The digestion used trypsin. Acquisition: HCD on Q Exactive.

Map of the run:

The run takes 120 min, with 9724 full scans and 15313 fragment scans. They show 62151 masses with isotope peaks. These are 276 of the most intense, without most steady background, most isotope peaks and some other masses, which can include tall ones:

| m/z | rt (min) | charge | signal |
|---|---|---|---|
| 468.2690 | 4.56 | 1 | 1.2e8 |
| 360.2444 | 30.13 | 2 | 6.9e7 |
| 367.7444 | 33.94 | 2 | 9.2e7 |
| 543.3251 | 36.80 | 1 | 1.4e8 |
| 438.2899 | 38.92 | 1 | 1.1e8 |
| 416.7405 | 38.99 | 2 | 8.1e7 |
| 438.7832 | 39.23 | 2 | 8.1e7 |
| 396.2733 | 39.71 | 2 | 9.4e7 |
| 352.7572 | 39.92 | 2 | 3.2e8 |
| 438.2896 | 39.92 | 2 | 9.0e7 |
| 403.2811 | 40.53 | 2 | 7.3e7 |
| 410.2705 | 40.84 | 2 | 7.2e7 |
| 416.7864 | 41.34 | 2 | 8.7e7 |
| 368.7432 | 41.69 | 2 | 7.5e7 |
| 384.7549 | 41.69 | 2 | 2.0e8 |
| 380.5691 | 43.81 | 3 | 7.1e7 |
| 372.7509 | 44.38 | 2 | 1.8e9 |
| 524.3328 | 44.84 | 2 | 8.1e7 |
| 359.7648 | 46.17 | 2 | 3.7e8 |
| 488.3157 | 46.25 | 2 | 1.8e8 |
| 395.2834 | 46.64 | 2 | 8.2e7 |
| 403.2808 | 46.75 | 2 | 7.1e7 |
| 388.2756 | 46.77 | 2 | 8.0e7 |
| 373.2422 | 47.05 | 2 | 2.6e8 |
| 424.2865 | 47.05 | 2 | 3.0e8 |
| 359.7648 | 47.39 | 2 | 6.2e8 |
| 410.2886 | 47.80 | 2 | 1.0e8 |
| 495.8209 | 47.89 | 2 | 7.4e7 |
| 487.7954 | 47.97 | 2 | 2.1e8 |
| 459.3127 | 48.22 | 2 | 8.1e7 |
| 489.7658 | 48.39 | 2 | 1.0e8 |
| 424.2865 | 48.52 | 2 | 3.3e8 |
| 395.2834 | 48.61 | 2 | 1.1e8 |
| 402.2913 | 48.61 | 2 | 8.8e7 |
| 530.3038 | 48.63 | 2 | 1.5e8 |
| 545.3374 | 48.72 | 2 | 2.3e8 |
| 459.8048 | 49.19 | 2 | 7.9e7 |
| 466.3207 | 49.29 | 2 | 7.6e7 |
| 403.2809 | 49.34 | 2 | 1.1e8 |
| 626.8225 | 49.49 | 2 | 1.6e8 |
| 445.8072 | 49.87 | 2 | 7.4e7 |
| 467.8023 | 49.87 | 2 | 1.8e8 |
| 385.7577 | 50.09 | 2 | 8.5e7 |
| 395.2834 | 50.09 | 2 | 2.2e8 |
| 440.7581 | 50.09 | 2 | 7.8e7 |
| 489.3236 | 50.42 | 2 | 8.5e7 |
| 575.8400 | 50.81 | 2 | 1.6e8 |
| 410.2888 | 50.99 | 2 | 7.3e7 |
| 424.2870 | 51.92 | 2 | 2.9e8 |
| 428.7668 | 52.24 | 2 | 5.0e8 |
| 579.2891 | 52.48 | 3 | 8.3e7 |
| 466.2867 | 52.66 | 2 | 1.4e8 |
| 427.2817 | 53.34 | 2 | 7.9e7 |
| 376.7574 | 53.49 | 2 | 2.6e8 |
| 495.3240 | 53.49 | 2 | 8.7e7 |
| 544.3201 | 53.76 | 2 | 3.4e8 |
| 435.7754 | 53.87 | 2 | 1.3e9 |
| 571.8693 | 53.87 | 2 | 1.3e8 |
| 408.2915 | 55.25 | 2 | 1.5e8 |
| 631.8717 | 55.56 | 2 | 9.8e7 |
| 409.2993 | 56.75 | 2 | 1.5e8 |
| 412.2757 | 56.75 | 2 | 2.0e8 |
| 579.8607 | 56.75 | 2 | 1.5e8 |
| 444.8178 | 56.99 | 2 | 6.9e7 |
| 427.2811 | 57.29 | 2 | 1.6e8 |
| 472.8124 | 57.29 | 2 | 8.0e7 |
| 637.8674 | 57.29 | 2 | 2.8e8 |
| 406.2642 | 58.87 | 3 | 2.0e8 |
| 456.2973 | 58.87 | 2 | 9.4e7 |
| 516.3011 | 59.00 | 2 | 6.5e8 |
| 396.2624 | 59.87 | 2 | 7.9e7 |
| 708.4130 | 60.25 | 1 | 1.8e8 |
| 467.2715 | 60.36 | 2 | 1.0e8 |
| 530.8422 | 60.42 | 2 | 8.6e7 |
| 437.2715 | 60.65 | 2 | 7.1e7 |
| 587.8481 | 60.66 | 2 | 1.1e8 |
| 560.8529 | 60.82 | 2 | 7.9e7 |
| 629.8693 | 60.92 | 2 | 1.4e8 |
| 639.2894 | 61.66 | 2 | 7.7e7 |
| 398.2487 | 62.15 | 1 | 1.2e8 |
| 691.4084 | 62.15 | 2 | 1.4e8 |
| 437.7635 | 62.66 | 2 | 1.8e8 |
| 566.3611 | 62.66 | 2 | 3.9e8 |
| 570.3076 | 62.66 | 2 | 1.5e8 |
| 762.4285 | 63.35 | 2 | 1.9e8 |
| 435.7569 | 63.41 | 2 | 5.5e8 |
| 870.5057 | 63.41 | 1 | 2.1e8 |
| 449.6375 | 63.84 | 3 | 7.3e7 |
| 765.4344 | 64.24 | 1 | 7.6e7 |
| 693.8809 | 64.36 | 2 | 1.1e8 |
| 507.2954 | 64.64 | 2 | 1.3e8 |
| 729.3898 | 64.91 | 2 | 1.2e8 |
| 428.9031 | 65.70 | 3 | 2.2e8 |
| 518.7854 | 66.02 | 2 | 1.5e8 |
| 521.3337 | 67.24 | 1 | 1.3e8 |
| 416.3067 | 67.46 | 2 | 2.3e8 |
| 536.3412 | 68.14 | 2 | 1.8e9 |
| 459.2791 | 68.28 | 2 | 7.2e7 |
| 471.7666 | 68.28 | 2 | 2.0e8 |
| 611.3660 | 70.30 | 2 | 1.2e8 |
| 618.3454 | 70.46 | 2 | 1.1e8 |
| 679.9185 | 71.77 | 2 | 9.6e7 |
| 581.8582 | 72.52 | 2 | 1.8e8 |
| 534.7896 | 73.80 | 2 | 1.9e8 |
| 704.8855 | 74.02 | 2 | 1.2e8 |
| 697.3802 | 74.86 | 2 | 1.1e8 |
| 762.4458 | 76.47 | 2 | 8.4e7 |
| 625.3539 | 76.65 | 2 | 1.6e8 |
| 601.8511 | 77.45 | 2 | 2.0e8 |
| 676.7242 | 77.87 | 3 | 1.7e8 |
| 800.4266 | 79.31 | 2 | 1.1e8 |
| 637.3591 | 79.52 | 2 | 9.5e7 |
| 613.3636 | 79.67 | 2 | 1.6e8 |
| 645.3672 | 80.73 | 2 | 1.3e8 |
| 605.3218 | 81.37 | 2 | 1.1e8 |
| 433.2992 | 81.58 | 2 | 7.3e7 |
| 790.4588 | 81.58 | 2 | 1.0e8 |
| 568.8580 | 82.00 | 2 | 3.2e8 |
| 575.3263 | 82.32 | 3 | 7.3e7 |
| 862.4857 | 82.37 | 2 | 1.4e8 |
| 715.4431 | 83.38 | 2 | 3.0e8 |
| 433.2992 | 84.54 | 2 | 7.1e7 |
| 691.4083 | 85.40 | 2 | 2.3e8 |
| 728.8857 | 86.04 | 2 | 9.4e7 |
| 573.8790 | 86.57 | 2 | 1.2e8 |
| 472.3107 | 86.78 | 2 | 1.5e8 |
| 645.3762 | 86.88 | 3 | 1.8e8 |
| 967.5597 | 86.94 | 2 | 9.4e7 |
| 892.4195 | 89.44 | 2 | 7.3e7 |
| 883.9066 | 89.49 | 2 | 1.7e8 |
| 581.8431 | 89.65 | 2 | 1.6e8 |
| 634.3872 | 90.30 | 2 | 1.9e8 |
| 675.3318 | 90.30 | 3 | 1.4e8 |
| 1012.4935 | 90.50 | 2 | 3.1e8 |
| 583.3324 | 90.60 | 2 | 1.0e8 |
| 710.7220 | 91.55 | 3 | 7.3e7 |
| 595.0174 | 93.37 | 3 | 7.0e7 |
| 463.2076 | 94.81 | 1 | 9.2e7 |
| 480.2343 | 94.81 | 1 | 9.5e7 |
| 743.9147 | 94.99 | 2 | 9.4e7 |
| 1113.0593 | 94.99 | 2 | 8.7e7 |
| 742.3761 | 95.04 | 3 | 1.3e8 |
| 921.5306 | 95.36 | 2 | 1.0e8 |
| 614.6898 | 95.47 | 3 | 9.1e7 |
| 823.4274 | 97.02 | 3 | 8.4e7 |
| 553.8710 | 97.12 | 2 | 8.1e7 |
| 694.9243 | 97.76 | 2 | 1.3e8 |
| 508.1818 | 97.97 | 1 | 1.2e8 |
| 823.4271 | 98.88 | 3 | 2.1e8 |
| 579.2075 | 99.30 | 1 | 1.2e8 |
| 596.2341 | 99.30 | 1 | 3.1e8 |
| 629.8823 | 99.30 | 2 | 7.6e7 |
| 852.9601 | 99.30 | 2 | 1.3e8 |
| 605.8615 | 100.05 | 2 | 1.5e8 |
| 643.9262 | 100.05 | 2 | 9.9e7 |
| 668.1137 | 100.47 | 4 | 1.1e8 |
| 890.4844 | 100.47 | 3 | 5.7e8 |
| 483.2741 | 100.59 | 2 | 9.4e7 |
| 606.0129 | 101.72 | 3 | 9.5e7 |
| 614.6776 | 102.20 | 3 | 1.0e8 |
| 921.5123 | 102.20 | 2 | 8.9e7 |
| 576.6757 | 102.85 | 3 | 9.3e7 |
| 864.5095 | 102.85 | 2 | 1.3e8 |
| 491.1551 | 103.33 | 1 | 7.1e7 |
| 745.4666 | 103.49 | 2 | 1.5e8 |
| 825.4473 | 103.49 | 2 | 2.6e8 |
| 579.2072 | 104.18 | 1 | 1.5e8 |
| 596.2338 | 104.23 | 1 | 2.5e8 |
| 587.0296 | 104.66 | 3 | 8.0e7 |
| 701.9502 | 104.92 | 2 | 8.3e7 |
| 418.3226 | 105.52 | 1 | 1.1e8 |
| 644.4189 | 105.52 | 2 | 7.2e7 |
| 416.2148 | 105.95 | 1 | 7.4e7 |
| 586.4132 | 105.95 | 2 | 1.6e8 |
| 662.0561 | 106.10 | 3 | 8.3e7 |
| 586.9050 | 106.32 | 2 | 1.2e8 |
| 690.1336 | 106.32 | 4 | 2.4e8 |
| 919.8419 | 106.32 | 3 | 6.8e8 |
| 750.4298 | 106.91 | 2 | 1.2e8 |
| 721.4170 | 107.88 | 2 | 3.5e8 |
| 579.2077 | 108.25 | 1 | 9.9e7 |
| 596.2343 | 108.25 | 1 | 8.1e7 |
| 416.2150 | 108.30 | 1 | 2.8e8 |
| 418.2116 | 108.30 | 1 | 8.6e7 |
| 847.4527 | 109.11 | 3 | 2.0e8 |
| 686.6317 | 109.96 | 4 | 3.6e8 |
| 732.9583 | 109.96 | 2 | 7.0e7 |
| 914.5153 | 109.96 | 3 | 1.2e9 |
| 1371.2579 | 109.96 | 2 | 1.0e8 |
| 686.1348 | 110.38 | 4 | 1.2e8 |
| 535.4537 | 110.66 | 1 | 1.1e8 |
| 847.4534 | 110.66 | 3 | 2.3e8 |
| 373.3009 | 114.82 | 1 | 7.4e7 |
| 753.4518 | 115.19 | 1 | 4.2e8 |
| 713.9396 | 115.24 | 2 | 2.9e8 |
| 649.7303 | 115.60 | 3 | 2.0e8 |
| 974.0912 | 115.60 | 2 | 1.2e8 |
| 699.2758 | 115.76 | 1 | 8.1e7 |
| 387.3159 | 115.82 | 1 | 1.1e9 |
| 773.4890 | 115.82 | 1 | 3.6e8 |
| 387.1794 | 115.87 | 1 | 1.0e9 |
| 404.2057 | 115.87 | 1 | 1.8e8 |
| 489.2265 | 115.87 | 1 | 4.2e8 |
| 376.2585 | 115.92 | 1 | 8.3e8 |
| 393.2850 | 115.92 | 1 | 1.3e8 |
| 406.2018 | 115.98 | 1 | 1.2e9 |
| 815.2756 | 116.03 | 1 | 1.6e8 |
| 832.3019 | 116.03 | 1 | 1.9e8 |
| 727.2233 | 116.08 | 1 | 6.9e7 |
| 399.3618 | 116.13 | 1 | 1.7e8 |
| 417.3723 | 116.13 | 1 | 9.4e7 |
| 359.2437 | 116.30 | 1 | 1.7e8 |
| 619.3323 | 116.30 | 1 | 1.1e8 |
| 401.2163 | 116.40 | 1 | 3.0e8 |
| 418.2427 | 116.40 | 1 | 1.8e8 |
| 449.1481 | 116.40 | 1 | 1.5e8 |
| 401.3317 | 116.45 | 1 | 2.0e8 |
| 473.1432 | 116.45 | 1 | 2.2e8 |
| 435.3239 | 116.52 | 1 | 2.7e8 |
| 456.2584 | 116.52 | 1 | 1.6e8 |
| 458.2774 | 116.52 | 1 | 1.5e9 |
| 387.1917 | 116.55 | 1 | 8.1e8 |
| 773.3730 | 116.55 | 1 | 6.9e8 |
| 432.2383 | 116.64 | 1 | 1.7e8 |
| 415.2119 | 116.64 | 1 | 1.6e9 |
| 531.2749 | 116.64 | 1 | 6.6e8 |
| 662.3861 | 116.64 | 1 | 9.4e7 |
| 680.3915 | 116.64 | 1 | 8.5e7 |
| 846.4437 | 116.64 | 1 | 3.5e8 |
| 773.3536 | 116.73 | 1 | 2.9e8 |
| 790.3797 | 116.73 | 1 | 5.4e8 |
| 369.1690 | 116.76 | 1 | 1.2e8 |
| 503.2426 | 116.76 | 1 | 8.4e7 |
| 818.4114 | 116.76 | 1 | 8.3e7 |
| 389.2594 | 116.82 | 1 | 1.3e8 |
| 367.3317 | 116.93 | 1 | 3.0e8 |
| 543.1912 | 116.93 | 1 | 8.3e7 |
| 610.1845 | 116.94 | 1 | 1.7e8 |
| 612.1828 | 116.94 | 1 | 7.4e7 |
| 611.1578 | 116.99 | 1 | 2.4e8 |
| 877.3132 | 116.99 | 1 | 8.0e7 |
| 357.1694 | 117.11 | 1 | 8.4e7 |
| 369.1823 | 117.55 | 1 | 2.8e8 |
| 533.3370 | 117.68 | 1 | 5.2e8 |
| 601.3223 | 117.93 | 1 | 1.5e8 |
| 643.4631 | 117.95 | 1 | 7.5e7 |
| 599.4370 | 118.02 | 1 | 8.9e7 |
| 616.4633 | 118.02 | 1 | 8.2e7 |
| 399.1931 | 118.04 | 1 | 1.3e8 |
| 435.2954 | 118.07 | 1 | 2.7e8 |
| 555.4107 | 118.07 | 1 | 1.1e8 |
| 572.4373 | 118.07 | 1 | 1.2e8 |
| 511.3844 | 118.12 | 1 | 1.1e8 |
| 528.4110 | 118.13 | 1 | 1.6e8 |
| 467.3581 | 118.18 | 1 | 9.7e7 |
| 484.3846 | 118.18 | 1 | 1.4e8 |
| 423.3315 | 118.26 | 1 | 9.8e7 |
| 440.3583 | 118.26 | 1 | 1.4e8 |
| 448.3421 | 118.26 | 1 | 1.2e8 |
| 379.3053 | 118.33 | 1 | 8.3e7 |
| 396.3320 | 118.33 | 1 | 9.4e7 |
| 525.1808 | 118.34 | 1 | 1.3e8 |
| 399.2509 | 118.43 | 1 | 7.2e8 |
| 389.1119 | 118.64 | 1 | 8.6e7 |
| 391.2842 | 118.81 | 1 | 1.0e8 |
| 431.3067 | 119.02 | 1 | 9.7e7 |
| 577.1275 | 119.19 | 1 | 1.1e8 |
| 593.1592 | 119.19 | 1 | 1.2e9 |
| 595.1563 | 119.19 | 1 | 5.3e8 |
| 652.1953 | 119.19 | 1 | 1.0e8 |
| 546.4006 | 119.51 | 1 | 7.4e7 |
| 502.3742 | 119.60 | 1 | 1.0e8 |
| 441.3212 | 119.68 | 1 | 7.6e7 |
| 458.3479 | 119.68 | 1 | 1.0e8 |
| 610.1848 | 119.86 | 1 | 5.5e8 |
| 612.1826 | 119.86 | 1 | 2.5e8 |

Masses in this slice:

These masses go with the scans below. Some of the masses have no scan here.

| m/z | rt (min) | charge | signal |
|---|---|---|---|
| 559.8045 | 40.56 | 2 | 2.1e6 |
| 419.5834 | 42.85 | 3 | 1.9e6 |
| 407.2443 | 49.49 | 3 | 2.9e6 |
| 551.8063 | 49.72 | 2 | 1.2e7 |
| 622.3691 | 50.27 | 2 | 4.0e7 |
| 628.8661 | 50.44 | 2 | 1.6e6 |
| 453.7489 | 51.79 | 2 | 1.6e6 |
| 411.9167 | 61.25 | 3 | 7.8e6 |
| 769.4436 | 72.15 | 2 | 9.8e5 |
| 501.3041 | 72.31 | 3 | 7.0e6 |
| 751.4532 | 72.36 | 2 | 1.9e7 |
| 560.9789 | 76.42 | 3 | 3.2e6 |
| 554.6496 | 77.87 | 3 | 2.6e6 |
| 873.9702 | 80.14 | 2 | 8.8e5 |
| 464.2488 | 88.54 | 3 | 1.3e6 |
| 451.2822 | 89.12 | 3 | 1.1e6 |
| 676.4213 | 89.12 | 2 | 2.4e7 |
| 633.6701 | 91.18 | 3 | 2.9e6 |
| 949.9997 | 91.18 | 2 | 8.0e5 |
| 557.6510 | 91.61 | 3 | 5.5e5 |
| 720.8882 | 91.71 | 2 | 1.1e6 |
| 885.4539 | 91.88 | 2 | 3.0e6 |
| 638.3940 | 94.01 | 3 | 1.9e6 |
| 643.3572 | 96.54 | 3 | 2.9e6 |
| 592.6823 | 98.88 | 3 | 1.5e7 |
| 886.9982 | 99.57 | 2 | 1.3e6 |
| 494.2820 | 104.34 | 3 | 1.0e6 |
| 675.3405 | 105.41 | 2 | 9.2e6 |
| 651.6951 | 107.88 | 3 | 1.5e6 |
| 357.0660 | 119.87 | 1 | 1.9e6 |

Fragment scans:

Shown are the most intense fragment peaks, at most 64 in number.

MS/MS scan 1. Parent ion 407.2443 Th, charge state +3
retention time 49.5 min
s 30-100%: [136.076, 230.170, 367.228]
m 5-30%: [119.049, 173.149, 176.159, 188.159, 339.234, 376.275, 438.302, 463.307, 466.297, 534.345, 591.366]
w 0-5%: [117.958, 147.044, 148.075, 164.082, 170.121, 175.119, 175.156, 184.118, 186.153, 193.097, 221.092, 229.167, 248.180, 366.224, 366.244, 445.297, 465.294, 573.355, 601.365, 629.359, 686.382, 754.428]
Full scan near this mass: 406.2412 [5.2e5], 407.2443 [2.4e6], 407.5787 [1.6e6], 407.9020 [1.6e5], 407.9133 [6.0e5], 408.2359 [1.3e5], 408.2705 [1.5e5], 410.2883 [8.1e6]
Fragment assignments:
136.076 immonium Y
184.118 b1 2+
193.097 internal-YG-CO
221.092 internal-YG
230.170 cleaved tag
339.234 a1
367.228 b1
376.275 y1
438.302 a2
445.297 y2-H2O
463.307 y2
466.297 b2
534.345 y3
573.355 y4-H2O
591.366 y4
601.365 a3
629.359 b3
686.382 b4
754.428 y5
Peptide call: [TMT6plex]-HVYGASK[TMT6plex] (confidence 99%)

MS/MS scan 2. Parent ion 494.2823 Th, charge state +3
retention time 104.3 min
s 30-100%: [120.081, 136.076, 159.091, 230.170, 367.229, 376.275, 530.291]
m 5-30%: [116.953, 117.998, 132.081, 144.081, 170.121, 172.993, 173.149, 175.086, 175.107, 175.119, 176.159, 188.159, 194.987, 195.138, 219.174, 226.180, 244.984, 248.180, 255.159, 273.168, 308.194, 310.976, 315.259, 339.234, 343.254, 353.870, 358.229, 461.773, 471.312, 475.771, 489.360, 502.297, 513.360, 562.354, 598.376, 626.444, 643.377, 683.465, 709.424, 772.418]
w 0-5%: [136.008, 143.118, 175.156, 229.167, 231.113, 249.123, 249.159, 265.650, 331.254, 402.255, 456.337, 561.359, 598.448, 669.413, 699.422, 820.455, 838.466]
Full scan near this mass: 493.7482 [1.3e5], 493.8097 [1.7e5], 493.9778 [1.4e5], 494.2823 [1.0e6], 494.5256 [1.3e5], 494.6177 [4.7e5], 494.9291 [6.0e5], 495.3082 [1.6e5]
Fragment assignments:
120.081 immonium F
136.076 immonium Y
159.091 immonium W
230.170 cleaved tag
265.650 b2 2+
273.168 y2-NH3 2+
339.234 a1
367.229 b1
376.275 y1
502.297 a2
530.291 b2
562.354 y2
643.377 b3
709.424 y3
772.418 b4
820.455 y4-H2O
838.466 y4
Peptide call: [TMT6plex]-HYIEFWK[TMT6plex] (confidence 99%)

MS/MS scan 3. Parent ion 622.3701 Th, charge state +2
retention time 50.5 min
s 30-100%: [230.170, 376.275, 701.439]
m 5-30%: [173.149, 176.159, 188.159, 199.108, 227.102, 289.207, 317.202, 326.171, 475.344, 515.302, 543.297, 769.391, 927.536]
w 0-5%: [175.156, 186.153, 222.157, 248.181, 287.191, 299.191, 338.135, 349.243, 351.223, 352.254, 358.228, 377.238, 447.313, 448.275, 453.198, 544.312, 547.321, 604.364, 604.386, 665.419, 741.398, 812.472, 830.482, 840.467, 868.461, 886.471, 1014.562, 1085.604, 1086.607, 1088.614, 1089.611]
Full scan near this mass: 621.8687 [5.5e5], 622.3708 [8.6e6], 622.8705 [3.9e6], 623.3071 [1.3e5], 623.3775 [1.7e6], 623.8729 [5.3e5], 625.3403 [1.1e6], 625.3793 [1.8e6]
Fragment assignments:
199.108 internal-PE-CO
227.102 internal-PE
230.170 cleaved tag
289.207 a1
317.202 b1
326.171 internal-PEV
351.223 y4 2+
376.275 y1
453.198 internal-PEPE
475.344 y2
515.302 a3
543.297 b3
604.386 y3
701.439 y4
741.398 a5
769.391 b5
812.472 y5-H2O
830.482 y5
840.467 a6
868.461 b6
927.536 y6
Peptide call: [TMT6plex]-SPEPEVK[TMT6plex] (confidence 99%)

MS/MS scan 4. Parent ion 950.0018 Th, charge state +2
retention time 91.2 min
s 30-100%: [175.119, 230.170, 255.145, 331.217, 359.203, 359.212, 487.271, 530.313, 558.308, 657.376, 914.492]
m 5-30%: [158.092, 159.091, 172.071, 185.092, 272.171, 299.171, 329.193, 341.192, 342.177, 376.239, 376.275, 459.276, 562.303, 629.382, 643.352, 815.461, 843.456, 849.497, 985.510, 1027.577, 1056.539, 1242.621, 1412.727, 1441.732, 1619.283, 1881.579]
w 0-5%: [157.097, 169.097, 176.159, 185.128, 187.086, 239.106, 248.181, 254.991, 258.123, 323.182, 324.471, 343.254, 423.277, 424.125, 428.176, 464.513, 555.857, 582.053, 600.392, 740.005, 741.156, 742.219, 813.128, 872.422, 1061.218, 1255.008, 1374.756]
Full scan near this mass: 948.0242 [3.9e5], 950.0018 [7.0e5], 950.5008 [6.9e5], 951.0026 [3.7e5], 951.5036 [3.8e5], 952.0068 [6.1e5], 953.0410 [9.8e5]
Fragment assignments:
157.097 internal-SP-CO
158.092 y1-NH3
159.091 immonium W
172.071 internal-GN
175.119 y1
185.092 internal-SP
185.128 internal-AL
230.170 cleaved tag
255.145 y2-NH3
258.123 internal-WA
272.171 y2
299.171 internal-QAV
331.217 a1
341.192 y3-H2O
342.177 y3-NH3
359.203 y3
359.212 b1
459.276 a2
487.271 b2
530.313 a3
558.308 b3
629.382 a4
657.376 b4
815.461 a5
843.456 b5
872.422 y9
914.492 b6
985.510 y10
1027.577 b7
1056.539 y11
1242.621 y12
1412.727 y14
Peptide call: [TMT6plex]-EQAVWALGNVAGDSPR (confidence 99%)

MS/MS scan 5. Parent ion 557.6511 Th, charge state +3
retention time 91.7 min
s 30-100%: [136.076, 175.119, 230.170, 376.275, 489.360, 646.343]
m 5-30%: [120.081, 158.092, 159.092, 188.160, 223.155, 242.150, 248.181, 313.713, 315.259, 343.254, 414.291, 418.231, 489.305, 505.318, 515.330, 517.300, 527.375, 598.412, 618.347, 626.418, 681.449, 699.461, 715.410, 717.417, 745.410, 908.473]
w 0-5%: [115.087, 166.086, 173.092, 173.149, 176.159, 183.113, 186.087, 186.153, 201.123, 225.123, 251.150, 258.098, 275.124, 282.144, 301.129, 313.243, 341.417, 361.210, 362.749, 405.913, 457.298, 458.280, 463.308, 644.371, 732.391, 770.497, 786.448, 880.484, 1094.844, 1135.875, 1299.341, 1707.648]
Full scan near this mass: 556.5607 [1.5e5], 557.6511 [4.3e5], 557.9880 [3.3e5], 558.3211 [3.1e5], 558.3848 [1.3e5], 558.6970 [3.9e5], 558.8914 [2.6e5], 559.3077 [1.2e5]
Fragment assignments:
136.076 immonium Y
223.155 internal-HL-CO
230.170 cleaved tag
251.150 internal-HL
275.124 internal-HH
301.129 internal-YH
313.713 y3 2+
361.210 b1
376.275 y1
418.231 b2
489.305 a3
489.360 y2
517.300 b3
618.347 a4
626.418 y3
646.343 b4
717.417 a5
745.410 b5
880.484 a6
908.473 b6
Peptide call: [TMT6plex]-MGVEVYHHLK[TMT6plex] (confidence 99%)

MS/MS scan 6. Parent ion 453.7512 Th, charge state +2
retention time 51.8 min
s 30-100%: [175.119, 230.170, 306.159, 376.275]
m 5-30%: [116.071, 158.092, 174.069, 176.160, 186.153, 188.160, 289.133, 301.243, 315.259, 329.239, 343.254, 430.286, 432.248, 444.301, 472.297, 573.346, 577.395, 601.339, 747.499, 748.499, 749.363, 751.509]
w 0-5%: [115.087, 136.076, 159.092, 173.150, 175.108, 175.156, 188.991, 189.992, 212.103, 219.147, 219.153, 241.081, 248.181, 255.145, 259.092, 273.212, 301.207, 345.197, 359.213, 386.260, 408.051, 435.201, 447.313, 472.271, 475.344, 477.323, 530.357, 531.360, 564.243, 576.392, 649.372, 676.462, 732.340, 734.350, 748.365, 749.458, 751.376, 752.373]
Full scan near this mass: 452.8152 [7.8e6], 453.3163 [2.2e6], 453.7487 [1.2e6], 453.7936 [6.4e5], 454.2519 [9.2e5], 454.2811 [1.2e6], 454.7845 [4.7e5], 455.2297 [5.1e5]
Fragment assignments: no assignments
Peptide call: unknown

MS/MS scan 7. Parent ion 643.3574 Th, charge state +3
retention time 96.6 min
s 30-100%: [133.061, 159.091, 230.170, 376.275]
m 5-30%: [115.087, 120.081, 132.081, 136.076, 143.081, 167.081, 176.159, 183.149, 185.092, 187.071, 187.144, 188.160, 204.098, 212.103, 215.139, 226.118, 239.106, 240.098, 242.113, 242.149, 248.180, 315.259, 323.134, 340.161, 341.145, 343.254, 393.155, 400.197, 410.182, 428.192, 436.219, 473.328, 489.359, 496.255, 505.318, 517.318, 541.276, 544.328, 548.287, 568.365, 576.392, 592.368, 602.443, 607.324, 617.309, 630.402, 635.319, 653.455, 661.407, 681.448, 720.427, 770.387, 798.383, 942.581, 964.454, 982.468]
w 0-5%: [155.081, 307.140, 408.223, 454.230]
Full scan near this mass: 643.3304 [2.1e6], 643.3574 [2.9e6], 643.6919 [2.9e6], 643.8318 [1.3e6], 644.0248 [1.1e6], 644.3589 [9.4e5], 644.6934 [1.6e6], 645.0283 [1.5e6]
Fragment assignments:
136.076 immonium Y
230.170 cleaved tag
376.275 y1
489.359 y2
517.318 y7 2+
548.287 b4
592.368 y3
607.324 a5
617.309 b5-H2O
635.319 b5
720.427 y4
770.387 a6
798.383 b6
964.454 b8-H2O
982.468 b8
Peptide call: [TMT6plex]-SSGSSYPSLLQCLK[TMT6plex] (confidence 99%)

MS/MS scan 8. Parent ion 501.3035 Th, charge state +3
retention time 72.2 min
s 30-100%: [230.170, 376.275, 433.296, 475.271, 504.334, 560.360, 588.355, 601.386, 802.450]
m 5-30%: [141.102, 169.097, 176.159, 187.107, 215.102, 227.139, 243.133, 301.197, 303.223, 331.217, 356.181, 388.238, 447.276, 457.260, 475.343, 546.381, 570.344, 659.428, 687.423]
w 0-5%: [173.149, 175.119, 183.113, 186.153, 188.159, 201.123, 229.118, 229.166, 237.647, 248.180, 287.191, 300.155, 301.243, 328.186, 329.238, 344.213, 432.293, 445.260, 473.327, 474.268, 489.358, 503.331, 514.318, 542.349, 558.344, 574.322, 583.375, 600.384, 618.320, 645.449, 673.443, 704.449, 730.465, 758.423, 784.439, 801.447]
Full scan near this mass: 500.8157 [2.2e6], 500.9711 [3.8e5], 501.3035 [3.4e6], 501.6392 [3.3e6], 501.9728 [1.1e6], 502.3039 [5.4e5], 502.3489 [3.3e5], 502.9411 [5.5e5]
Fragment assignments:
141.102 internal-PA-CO
169.097 internal-PA
183.113 internal-SI-H2O
187.107 internal-VD-CO
201.123 internal-SI
215.102 internal-VD
230.170 cleaved tag
301.197 y4 2+
303.223 a1
328.186 internal-IVD
331.217 b1
376.275 y1
388.238 b2
433.296 y2
447.276 a3
457.260 b3-H2O
475.271 b3
504.334 y3
514.318 y8 2+
560.360 a4
570.344 b4-H2O
583.375 y4-H2O
588.355 b4
601.386 y4
659.428 a5
687.423 b5
784.439 b6-H2O
802.450 b6
Peptide call: [TMT6plex]-TGSIVDVPAGK[TMT6plex] (confidence 99%)

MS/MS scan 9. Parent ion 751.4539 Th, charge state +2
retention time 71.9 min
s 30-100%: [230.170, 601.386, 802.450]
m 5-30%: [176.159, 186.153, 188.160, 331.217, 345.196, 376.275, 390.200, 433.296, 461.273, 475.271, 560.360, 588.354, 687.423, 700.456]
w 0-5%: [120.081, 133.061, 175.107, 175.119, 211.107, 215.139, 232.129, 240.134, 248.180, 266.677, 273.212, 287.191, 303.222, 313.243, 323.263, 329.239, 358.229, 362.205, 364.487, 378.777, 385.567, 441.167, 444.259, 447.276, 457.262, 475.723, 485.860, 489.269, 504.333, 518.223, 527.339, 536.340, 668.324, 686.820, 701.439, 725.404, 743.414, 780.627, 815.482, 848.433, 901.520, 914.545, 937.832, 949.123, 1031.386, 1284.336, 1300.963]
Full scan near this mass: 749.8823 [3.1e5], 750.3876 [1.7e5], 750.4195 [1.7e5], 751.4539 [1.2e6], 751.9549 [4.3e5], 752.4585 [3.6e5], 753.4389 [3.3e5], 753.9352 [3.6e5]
Same neutral mass as scan 8, at another charge and at about the same time. Recurring here: that scan's b3, b4, b5, b6, y1, y2, y3 and y4.
Fragment assignments:
230.170 cleaved tag
303.222 a1
331.217 b1
376.275 y1
433.296 y2
447.276 a3
457.262 b3-H2O
475.271 b3
504.333 y3
560.360 a4
588.354 b4
601.386 y4
687.423 b5
700.456 y5
802.450 b6
815.482 y6
901.520 b7
914.545 y7
Peptide call: [TMT6plex]-TGSIVDVPAGK[TMT6plex] (confidence 99%)

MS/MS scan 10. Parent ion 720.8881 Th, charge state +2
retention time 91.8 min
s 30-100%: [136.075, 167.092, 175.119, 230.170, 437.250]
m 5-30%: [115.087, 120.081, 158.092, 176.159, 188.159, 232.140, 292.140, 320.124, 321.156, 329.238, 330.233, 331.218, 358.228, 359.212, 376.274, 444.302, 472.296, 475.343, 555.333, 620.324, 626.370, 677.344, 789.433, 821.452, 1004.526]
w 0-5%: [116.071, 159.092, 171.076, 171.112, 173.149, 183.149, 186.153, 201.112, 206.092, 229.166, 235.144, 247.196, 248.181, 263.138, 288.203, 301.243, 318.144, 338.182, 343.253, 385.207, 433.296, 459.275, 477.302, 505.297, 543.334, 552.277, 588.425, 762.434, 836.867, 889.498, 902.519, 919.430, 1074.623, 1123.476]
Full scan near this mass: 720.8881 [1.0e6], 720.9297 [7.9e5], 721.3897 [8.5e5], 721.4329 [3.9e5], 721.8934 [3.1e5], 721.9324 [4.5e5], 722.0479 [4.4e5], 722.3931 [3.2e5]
Fragment assignments:
120.081 immonium F
136.075 immonium Y
158.092 y1-NH3
175.119 y1
230.170 cleaved tag
320.124 internal-FDG
321.156 y2-NH3
330.233 a1
338.182 y2
358.228 b1
385.207 internal-DGLV
437.250 y3
477.302 a2
505.297 b2
552.277 y4
620.324 b3
677.344 b4
821.452 y7
889.498 b6
1004.526 b7
Peptide call: [TMT6plex]-QFDGLVDVYR (confidence 99%)

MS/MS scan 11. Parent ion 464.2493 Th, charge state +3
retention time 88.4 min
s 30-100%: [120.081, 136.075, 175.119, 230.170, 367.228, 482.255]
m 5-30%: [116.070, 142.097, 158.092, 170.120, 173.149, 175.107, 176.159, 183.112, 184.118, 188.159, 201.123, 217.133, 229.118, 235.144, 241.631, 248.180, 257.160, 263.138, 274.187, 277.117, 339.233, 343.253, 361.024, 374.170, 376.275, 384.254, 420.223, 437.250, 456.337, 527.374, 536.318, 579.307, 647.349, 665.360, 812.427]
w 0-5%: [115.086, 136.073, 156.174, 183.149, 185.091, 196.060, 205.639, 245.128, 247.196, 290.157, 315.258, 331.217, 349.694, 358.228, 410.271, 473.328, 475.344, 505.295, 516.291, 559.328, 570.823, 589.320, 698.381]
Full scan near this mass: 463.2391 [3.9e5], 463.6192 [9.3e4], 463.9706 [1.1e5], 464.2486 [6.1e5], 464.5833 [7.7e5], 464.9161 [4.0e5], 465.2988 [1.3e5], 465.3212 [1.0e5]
Fragment assignments:
120.081 immonium F
136.075 immonium Y
158.092 y1-NH3
175.119 y1
184.118 b1 2+
201.123 internal-EV-CO
217.133 internal-PF-CO
229.118 internal-EV
230.170 cleaved tag
235.144 internal-VY-CO
241.631 b2 2+
245.128 internal-PF
257.160 y2-NH3
263.138 internal-VY
274.187 y2
277.117 internal-FE
290.157 b3 2+
339.233 a1
367.228 b1
374.170 internal-PFE
420.223 y3-NH3
437.250 y3
482.255 b2
536.318 y4
579.307 b3
647.349 y5-H2O
665.360 y5
812.427 y6
Peptide call: [TMT6plex]-HDPFEVYVR (confidence 99%)

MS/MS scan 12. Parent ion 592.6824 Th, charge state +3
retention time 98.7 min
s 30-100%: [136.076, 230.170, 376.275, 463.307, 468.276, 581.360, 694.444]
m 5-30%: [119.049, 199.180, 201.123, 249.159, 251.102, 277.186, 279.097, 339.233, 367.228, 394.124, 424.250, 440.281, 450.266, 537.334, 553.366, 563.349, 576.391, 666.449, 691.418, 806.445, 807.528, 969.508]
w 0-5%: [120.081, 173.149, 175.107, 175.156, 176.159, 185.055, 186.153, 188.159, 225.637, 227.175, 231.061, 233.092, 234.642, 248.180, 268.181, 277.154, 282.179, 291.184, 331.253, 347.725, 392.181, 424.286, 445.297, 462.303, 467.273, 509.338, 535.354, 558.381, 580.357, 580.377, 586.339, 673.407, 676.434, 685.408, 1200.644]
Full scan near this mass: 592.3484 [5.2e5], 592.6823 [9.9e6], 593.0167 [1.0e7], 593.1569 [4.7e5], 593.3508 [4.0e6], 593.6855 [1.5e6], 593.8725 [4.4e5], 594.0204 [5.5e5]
Fragment assignments:
136.076 immonium Y
199.180 internal-LI-CO
201.123 internal-LS
225.637 b2-H2O 2+
227.175 internal-LI
230.170 cleaved tag
231.061 internal-DD
234.642 b2 2+
249.159 internal-IY-CO
251.102 internal-YD-CO
277.154 internal-IY
279.097 internal-YD
282.179 b3-H2O 2+
291.184 b3 2+
339.233 a1
347.725 b4 2+
367.228 b1
376.275 y1
392.181 internal-IYD
394.124 internal-YDD
440.281 a2
445.297 y2-H2O
450.266 b2-H2O
463.307 y2
468.276 b2
553.366 a3
558.381 y3-H2O
563.349 b3-H2O
576.391 y3
581.360 b3
666.449 a4
673.407 y4-H2O
676.434 b4-H2O
691.418 y4
694.444 b4
806.445 y5
807.528 b5
969.508 y6
1200.644 b8
Peptide call: [TMT6plex]-HTLIIYDDLSK[TMT6plex] (confidence 99%)

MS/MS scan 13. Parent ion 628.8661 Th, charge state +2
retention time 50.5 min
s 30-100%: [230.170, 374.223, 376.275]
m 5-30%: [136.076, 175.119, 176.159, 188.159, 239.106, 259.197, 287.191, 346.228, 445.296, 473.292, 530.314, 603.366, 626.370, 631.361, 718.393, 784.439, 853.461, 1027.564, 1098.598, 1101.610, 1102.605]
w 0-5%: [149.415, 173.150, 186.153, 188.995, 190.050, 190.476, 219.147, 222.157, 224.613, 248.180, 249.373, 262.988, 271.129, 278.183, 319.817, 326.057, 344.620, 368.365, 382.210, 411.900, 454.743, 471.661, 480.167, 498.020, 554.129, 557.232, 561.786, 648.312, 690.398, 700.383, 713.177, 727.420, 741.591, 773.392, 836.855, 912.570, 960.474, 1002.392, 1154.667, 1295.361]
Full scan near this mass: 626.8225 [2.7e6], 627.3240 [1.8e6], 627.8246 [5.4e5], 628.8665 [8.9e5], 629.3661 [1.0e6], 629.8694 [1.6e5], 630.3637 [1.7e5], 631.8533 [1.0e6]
Fragment assignments:
136.076 immonium Y
230.170 cleaved tag
259.197 a1
287.191 b1
346.228 a2
374.223 b2
376.275 y1
445.296 a3
473.292 b3
530.314 b4
603.366 a5
626.370 y3
631.361 b5
690.398 a6
700.383 b6-H2O
718.393 b6
727.420 y4
784.439 y5
Peptide call: [TMT6plex]-GSVGTSYK[TMT6plex] (confidence 90%)

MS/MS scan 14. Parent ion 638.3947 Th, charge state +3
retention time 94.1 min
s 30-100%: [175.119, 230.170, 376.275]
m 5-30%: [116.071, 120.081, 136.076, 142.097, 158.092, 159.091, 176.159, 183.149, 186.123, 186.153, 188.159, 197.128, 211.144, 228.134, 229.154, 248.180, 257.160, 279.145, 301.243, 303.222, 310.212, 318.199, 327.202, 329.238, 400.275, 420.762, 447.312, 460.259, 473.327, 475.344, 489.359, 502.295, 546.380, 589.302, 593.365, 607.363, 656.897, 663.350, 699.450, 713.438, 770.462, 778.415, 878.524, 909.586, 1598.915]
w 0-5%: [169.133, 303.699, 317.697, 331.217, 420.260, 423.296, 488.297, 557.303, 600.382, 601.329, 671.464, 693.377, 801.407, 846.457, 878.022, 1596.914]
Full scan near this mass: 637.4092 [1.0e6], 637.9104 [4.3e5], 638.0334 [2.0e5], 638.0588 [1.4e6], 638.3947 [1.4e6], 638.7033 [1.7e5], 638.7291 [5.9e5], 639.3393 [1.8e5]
Fragment assignments:
158.092 y1-NH3
175.119 y1
230.170 cleaved tag
257.160 y2-NH3
303.222 a1
310.212 internal-PLV
327.202 internal-VLN
331.217 b1
423.296 internal-PLVL
460.259 b2
502.295 b5 2+
589.302 b3
600.382 y5
607.363 b7 2+
656.897 b8 2+
699.450 y6
713.438 b9 2+
770.462 b10 2+
909.586 y8
Peptide call: [TMT6plex]-TEEGK[TMT6plex]PLVLNVVR picked at isotope +1 (confidence 90%)

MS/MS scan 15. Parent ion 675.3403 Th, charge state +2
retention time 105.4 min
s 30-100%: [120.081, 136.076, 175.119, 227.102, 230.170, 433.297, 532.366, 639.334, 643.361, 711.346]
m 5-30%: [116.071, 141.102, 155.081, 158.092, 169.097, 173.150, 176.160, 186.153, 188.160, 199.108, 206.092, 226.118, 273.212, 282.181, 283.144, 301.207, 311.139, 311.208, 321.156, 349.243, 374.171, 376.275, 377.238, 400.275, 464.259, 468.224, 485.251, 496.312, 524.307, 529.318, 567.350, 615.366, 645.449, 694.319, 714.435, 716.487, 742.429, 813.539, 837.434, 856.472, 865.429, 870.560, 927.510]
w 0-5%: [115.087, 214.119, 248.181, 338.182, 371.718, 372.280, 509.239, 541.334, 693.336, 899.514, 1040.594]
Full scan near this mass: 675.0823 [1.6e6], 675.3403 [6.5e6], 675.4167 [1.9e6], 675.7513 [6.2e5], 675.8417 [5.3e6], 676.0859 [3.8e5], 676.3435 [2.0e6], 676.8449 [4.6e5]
Fragment assignments:
120.081 immonium F
136.076 immonium Y
158.092 y1-NH3
175.119 y1
230.170 cleaved tag
321.156 y2-NH3
338.182 y2
349.243 a1
374.171 internal-PEF
377.238 b1
468.224 y3-NH3
485.251 y3
496.312 a2
524.307 b2
639.334 b3
693.336 y5-H2O
694.319 y5-NH3
711.346 y5
837.434 a5
865.429 b5
Peptide call: [TMT6plex]-FFDPEFYR (confidence 99%)

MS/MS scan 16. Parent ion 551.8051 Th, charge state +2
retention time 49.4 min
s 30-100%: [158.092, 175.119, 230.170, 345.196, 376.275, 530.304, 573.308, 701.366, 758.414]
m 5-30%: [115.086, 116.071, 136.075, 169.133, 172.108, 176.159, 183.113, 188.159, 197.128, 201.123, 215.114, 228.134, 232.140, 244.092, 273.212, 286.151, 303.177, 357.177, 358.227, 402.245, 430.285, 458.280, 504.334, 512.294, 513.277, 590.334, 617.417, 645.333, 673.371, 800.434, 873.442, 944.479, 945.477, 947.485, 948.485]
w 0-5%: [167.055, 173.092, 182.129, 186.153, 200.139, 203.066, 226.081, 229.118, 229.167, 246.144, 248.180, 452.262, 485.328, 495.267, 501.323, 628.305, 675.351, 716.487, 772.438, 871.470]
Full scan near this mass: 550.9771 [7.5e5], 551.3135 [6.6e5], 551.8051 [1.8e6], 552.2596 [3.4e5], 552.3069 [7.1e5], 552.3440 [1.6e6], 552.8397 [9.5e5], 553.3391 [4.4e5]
Fragment assignments:
158.092 y1-NH3
175.119 y1
200.139 internal-QV-CO
201.123 internal-LD-CO
215.114 y2-NH3
228.134 internal-QV
229.118 internal-LD
230.170 cleaved tag
232.140 y2
244.092 internal-DQ
286.151 y3-NH3
303.177 y3
345.196 b1
357.177 internal-LDQ
402.245 y4
430.285 a2
458.280 b2
513.277 y5-NH3
530.304 y5
573.308 b3
628.305 y6-NH3
645.333 y6
673.371 a4
701.366 b4
758.414 y7
772.438 a5
800.434 b5
871.470 b6
Peptide call: [TMT6plex]-DLDQVAGR (confidence 99%)

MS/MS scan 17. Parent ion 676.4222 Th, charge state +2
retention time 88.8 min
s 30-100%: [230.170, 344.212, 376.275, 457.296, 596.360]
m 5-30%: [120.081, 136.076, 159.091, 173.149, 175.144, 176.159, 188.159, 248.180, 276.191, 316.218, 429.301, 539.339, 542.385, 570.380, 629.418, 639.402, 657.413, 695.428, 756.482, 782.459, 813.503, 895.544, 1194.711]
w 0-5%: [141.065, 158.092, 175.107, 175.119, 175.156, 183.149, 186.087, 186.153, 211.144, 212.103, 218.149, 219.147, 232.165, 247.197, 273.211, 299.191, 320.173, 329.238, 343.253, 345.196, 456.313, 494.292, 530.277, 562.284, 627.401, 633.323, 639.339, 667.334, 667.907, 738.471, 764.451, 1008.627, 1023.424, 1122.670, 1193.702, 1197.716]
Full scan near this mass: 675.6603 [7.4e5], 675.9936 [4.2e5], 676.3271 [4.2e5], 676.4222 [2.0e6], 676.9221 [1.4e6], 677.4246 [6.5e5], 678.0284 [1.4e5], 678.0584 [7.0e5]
Fragment assignments:
136.076 immonium Y
230.170 cleaved tag
316.218 a1
344.212 b1
376.275 y1
429.301 a2
457.296 b2
539.339 y2
542.385 a3
570.380 b3
596.360 y3
629.418 a4
639.402 b4-H2O
657.413 b4
667.907 precursor-NH3 2+
695.428 y4
738.471 b5-H2O
756.482 b5
764.451 y5-H2O
782.459 y5
813.503 b6
895.544 y6
1008.627 y7
Peptide call: [TMT6plex]-NLLSVGYK[TMT6plex] (confidence 99%)

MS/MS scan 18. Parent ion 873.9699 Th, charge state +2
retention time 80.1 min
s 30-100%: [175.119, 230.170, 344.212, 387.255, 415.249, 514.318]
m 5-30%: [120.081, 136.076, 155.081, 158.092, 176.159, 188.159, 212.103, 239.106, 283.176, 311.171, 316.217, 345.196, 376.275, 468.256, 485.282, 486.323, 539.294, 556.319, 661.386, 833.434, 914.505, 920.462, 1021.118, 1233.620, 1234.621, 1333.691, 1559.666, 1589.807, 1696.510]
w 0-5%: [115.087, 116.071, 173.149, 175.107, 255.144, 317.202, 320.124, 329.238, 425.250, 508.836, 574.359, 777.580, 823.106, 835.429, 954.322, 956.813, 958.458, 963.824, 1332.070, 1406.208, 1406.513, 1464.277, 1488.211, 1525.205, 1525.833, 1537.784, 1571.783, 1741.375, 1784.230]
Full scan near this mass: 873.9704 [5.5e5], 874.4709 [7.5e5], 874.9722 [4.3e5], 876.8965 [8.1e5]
Fragment assignments:
120.081 immonium F
155.081 internal-PG
158.092 y1-NH3
175.119 y1
212.103 internal-PGG
230.170 cleaved tag
311.171 internal-PGGV
316.217 a1
320.124 internal-FGD
344.212 b1
387.255 a2
415.249 b2
468.256 y5-NH3
485.282 y5
486.323 a3
514.318 b3
539.294 y6-NH3
556.319 y6
661.386 b4
833.434 b6
914.505 y10
920.462 b7
1233.620 y13
1234.621 y13 13C
Peptide call: [TMT6plex]-NAVFGDSSALAPGGVR (confidence 99%)

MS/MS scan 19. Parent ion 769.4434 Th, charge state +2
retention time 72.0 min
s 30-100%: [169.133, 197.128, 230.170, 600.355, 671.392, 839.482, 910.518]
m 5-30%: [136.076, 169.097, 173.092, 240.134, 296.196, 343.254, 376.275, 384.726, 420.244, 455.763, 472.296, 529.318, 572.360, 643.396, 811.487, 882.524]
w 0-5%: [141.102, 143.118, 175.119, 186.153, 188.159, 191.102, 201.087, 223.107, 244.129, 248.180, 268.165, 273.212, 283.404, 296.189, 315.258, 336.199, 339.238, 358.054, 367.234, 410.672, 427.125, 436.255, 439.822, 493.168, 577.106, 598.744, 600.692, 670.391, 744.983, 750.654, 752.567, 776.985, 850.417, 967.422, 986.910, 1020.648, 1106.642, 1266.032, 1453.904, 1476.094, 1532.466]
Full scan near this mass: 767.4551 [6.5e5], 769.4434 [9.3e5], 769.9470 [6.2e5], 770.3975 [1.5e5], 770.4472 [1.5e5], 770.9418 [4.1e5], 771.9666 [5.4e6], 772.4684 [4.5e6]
Fragment assignments:
141.102 internal-AP-CO
169.097 internal-AP
169.133 internal-PV-CO
173.092 y2-H2O
191.102 y2
197.128 internal-PV
230.170 cleaved tag
240.134 internal-AAP
244.129 y3-H2O
268.165 internal-APV
296.196 internal-PVV
315.258 a1
343.254 b1
367.234 internal-APVV
436.255 internal-PAAPV
472.296 b2
529.318 b3
572.360 a4
600.355 b4
643.396 a5
671.392 b5
811.487 a7
839.482 b7
882.524 a8
910.518 b8
1106.642 b10
Peptide call: [TMT6plex]-IEGAAPAAPVVAATA (confidence 99%)

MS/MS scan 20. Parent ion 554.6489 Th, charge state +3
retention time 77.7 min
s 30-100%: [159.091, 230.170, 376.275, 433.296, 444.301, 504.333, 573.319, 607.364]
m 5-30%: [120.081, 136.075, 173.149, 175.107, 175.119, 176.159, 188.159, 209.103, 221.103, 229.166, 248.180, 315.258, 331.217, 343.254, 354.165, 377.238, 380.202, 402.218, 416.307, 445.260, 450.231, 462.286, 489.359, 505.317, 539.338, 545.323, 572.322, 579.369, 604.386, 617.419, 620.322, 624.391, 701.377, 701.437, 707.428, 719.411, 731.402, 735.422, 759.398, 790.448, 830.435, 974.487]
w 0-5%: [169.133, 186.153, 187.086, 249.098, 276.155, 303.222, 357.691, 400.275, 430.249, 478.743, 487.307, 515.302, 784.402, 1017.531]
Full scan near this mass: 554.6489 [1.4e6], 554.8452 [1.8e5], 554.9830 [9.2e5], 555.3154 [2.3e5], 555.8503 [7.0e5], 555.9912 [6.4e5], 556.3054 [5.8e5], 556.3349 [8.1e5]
Fragment assignments:
159.091 immonium W
230.170 cleaved tag
303.222 a1
331.217 b1
376.275 y1
433.296 y2
445.260 b3
487.307 y3-NH3
504.333 y3
545.323 a4
573.319 b4
617.419 y4
731.402 a5
759.398 b5
830.435 b6
974.487 b8
Peptide call: [TMT6plex]-TGGQWASGALAGK[TMT6plex] (confidence 99%)

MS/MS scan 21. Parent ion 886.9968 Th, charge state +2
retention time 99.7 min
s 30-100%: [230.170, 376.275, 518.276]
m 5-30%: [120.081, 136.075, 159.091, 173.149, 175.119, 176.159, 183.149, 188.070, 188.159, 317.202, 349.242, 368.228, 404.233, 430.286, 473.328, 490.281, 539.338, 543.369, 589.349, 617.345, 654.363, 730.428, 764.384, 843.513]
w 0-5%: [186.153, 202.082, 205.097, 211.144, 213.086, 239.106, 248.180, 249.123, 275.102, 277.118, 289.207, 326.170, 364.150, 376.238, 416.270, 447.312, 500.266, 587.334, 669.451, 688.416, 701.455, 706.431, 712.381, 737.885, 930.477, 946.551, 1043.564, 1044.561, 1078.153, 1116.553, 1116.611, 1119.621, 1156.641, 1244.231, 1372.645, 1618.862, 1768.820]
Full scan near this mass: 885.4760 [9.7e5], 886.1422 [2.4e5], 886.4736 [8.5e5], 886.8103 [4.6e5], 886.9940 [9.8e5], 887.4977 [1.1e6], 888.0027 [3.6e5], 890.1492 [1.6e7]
Fragment assignments:
120.081 immonium F
136.075 immonium Y
202.082 internal-SN
230.170 cleaved tag
249.123 internal-FE-CO
277.118 internal-FE
289.207 a1
317.202 b1
376.238 a2
376.275 y1
404.233 b2
490.281 a3
500.266 b3-H2O
518.276 b3
539.338 y2
589.349 a4
617.345 b4
654.363 y3
730.428 b5
843.513 b6
930.477 y5
1043.564 y6
1044.561 y6 13C
1119.621 b8
1156.641 y7
Peptide call: [TMT6plex]-SSNVLLFEDYK[TMT6plex] (confidence 99%)

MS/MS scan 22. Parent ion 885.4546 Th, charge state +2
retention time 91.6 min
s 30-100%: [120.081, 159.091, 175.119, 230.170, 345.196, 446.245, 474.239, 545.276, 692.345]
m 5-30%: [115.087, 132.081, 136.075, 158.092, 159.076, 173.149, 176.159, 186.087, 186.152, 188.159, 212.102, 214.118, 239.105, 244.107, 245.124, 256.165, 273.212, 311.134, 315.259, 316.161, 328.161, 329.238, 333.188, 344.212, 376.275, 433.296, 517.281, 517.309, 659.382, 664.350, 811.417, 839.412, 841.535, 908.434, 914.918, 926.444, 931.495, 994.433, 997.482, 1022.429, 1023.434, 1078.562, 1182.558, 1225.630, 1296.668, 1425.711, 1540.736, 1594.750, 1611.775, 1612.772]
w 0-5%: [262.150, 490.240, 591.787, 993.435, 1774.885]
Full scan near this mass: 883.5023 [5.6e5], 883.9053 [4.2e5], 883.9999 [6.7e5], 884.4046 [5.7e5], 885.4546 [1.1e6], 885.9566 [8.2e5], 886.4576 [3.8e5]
Fragment assignments: no assignments
Peptide call: unidentified

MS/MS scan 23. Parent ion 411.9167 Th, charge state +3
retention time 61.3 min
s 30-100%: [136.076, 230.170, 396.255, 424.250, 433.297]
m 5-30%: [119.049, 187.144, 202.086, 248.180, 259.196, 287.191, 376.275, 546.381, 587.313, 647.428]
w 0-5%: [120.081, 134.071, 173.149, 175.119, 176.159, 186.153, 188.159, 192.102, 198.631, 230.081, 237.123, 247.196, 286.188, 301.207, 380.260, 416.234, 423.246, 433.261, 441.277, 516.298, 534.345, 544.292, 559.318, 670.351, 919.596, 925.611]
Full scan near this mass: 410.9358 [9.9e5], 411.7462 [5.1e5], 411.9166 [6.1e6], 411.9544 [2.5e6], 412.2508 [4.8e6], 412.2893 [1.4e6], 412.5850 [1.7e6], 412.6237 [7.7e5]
Fragment assignments:
136.076 immonium Y
230.170 cleaved tag
259.196 a1
287.191 b1
376.275 y1
396.255 a2
424.250 b2
433.297 y2
546.381 y3
559.318 a3
587.313 b3
647.428 y4
670.351 b4-H2O
Peptide call: [TMT6plex]-GHYTIGK[TMT6plex] (confidence 90%)

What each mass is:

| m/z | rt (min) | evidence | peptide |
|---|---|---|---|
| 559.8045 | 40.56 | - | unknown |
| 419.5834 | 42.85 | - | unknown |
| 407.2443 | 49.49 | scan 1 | [TMT6plex]-HVYGASK[TMT6plex] |
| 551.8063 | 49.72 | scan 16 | [TMT6plex]-DLDQVAGR |
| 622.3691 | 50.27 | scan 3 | [TMT6plex]-SPEPEVK[TMT6plex] |
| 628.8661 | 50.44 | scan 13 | [TMT6plex]-GSVGTSYK[TMT6plex] |
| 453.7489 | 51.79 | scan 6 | unknown |
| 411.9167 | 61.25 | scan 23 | [TMT6plex]-GHYTIGK[TMT6plex] |
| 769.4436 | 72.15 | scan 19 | [TMT6plex]-IEGAAPAAPVVAATA |
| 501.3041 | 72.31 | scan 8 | [TMT6plex]-TGSIVDVPAGK[TMT6plex] |
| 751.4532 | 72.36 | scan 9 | [TMT6plex]-TGSIVDVPAGK[TMT6plex] |
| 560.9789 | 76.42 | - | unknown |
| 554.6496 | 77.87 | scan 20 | [TMT6plex]-TGGQWASGALAGK[TMT6plex] |
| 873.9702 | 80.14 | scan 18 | [TMT6plex]-NAVFGDSSALAPGGVR |
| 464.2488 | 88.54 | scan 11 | [TMT6plex]-HDPFEVYVR |
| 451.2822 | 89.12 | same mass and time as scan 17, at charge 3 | [TMT6plex]-NLLSVGYK[TMT6plex] |
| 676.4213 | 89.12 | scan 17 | [TMT6plex]-NLLSVGYK[TMT6plex] |
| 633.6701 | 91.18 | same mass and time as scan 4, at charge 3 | [TMT6plex]-EQAVWALGNVAGDSPR |
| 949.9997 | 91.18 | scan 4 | [TMT6plex]-EQAVWALGNVAGDSPR |
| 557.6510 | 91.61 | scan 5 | [TMT6plex]-MGVEVYHHLK[TMT6plex] |
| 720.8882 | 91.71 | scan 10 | [TMT6plex]-QFDGLVDVYR |
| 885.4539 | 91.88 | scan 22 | unknown |
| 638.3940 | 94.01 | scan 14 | [TMT6plex]-TEEGK[TMT6plex]PLVLNVVR picked at isotope +1 |
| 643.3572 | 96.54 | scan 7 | [TMT6plex]-SSGSSYPSLLQCLK[TMT6plex] |
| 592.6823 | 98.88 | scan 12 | [TMT6plex]-HTLIIYDDLSK[TMT6plex] |
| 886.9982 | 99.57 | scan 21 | [TMT6plex]-SSNVLLFEDYK[TMT6plex] |
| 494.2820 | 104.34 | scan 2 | [TMT6plex]-HYIEFWK[TMT6plex] |
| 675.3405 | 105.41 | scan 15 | [TMT6plex]-FFDPEFYR |
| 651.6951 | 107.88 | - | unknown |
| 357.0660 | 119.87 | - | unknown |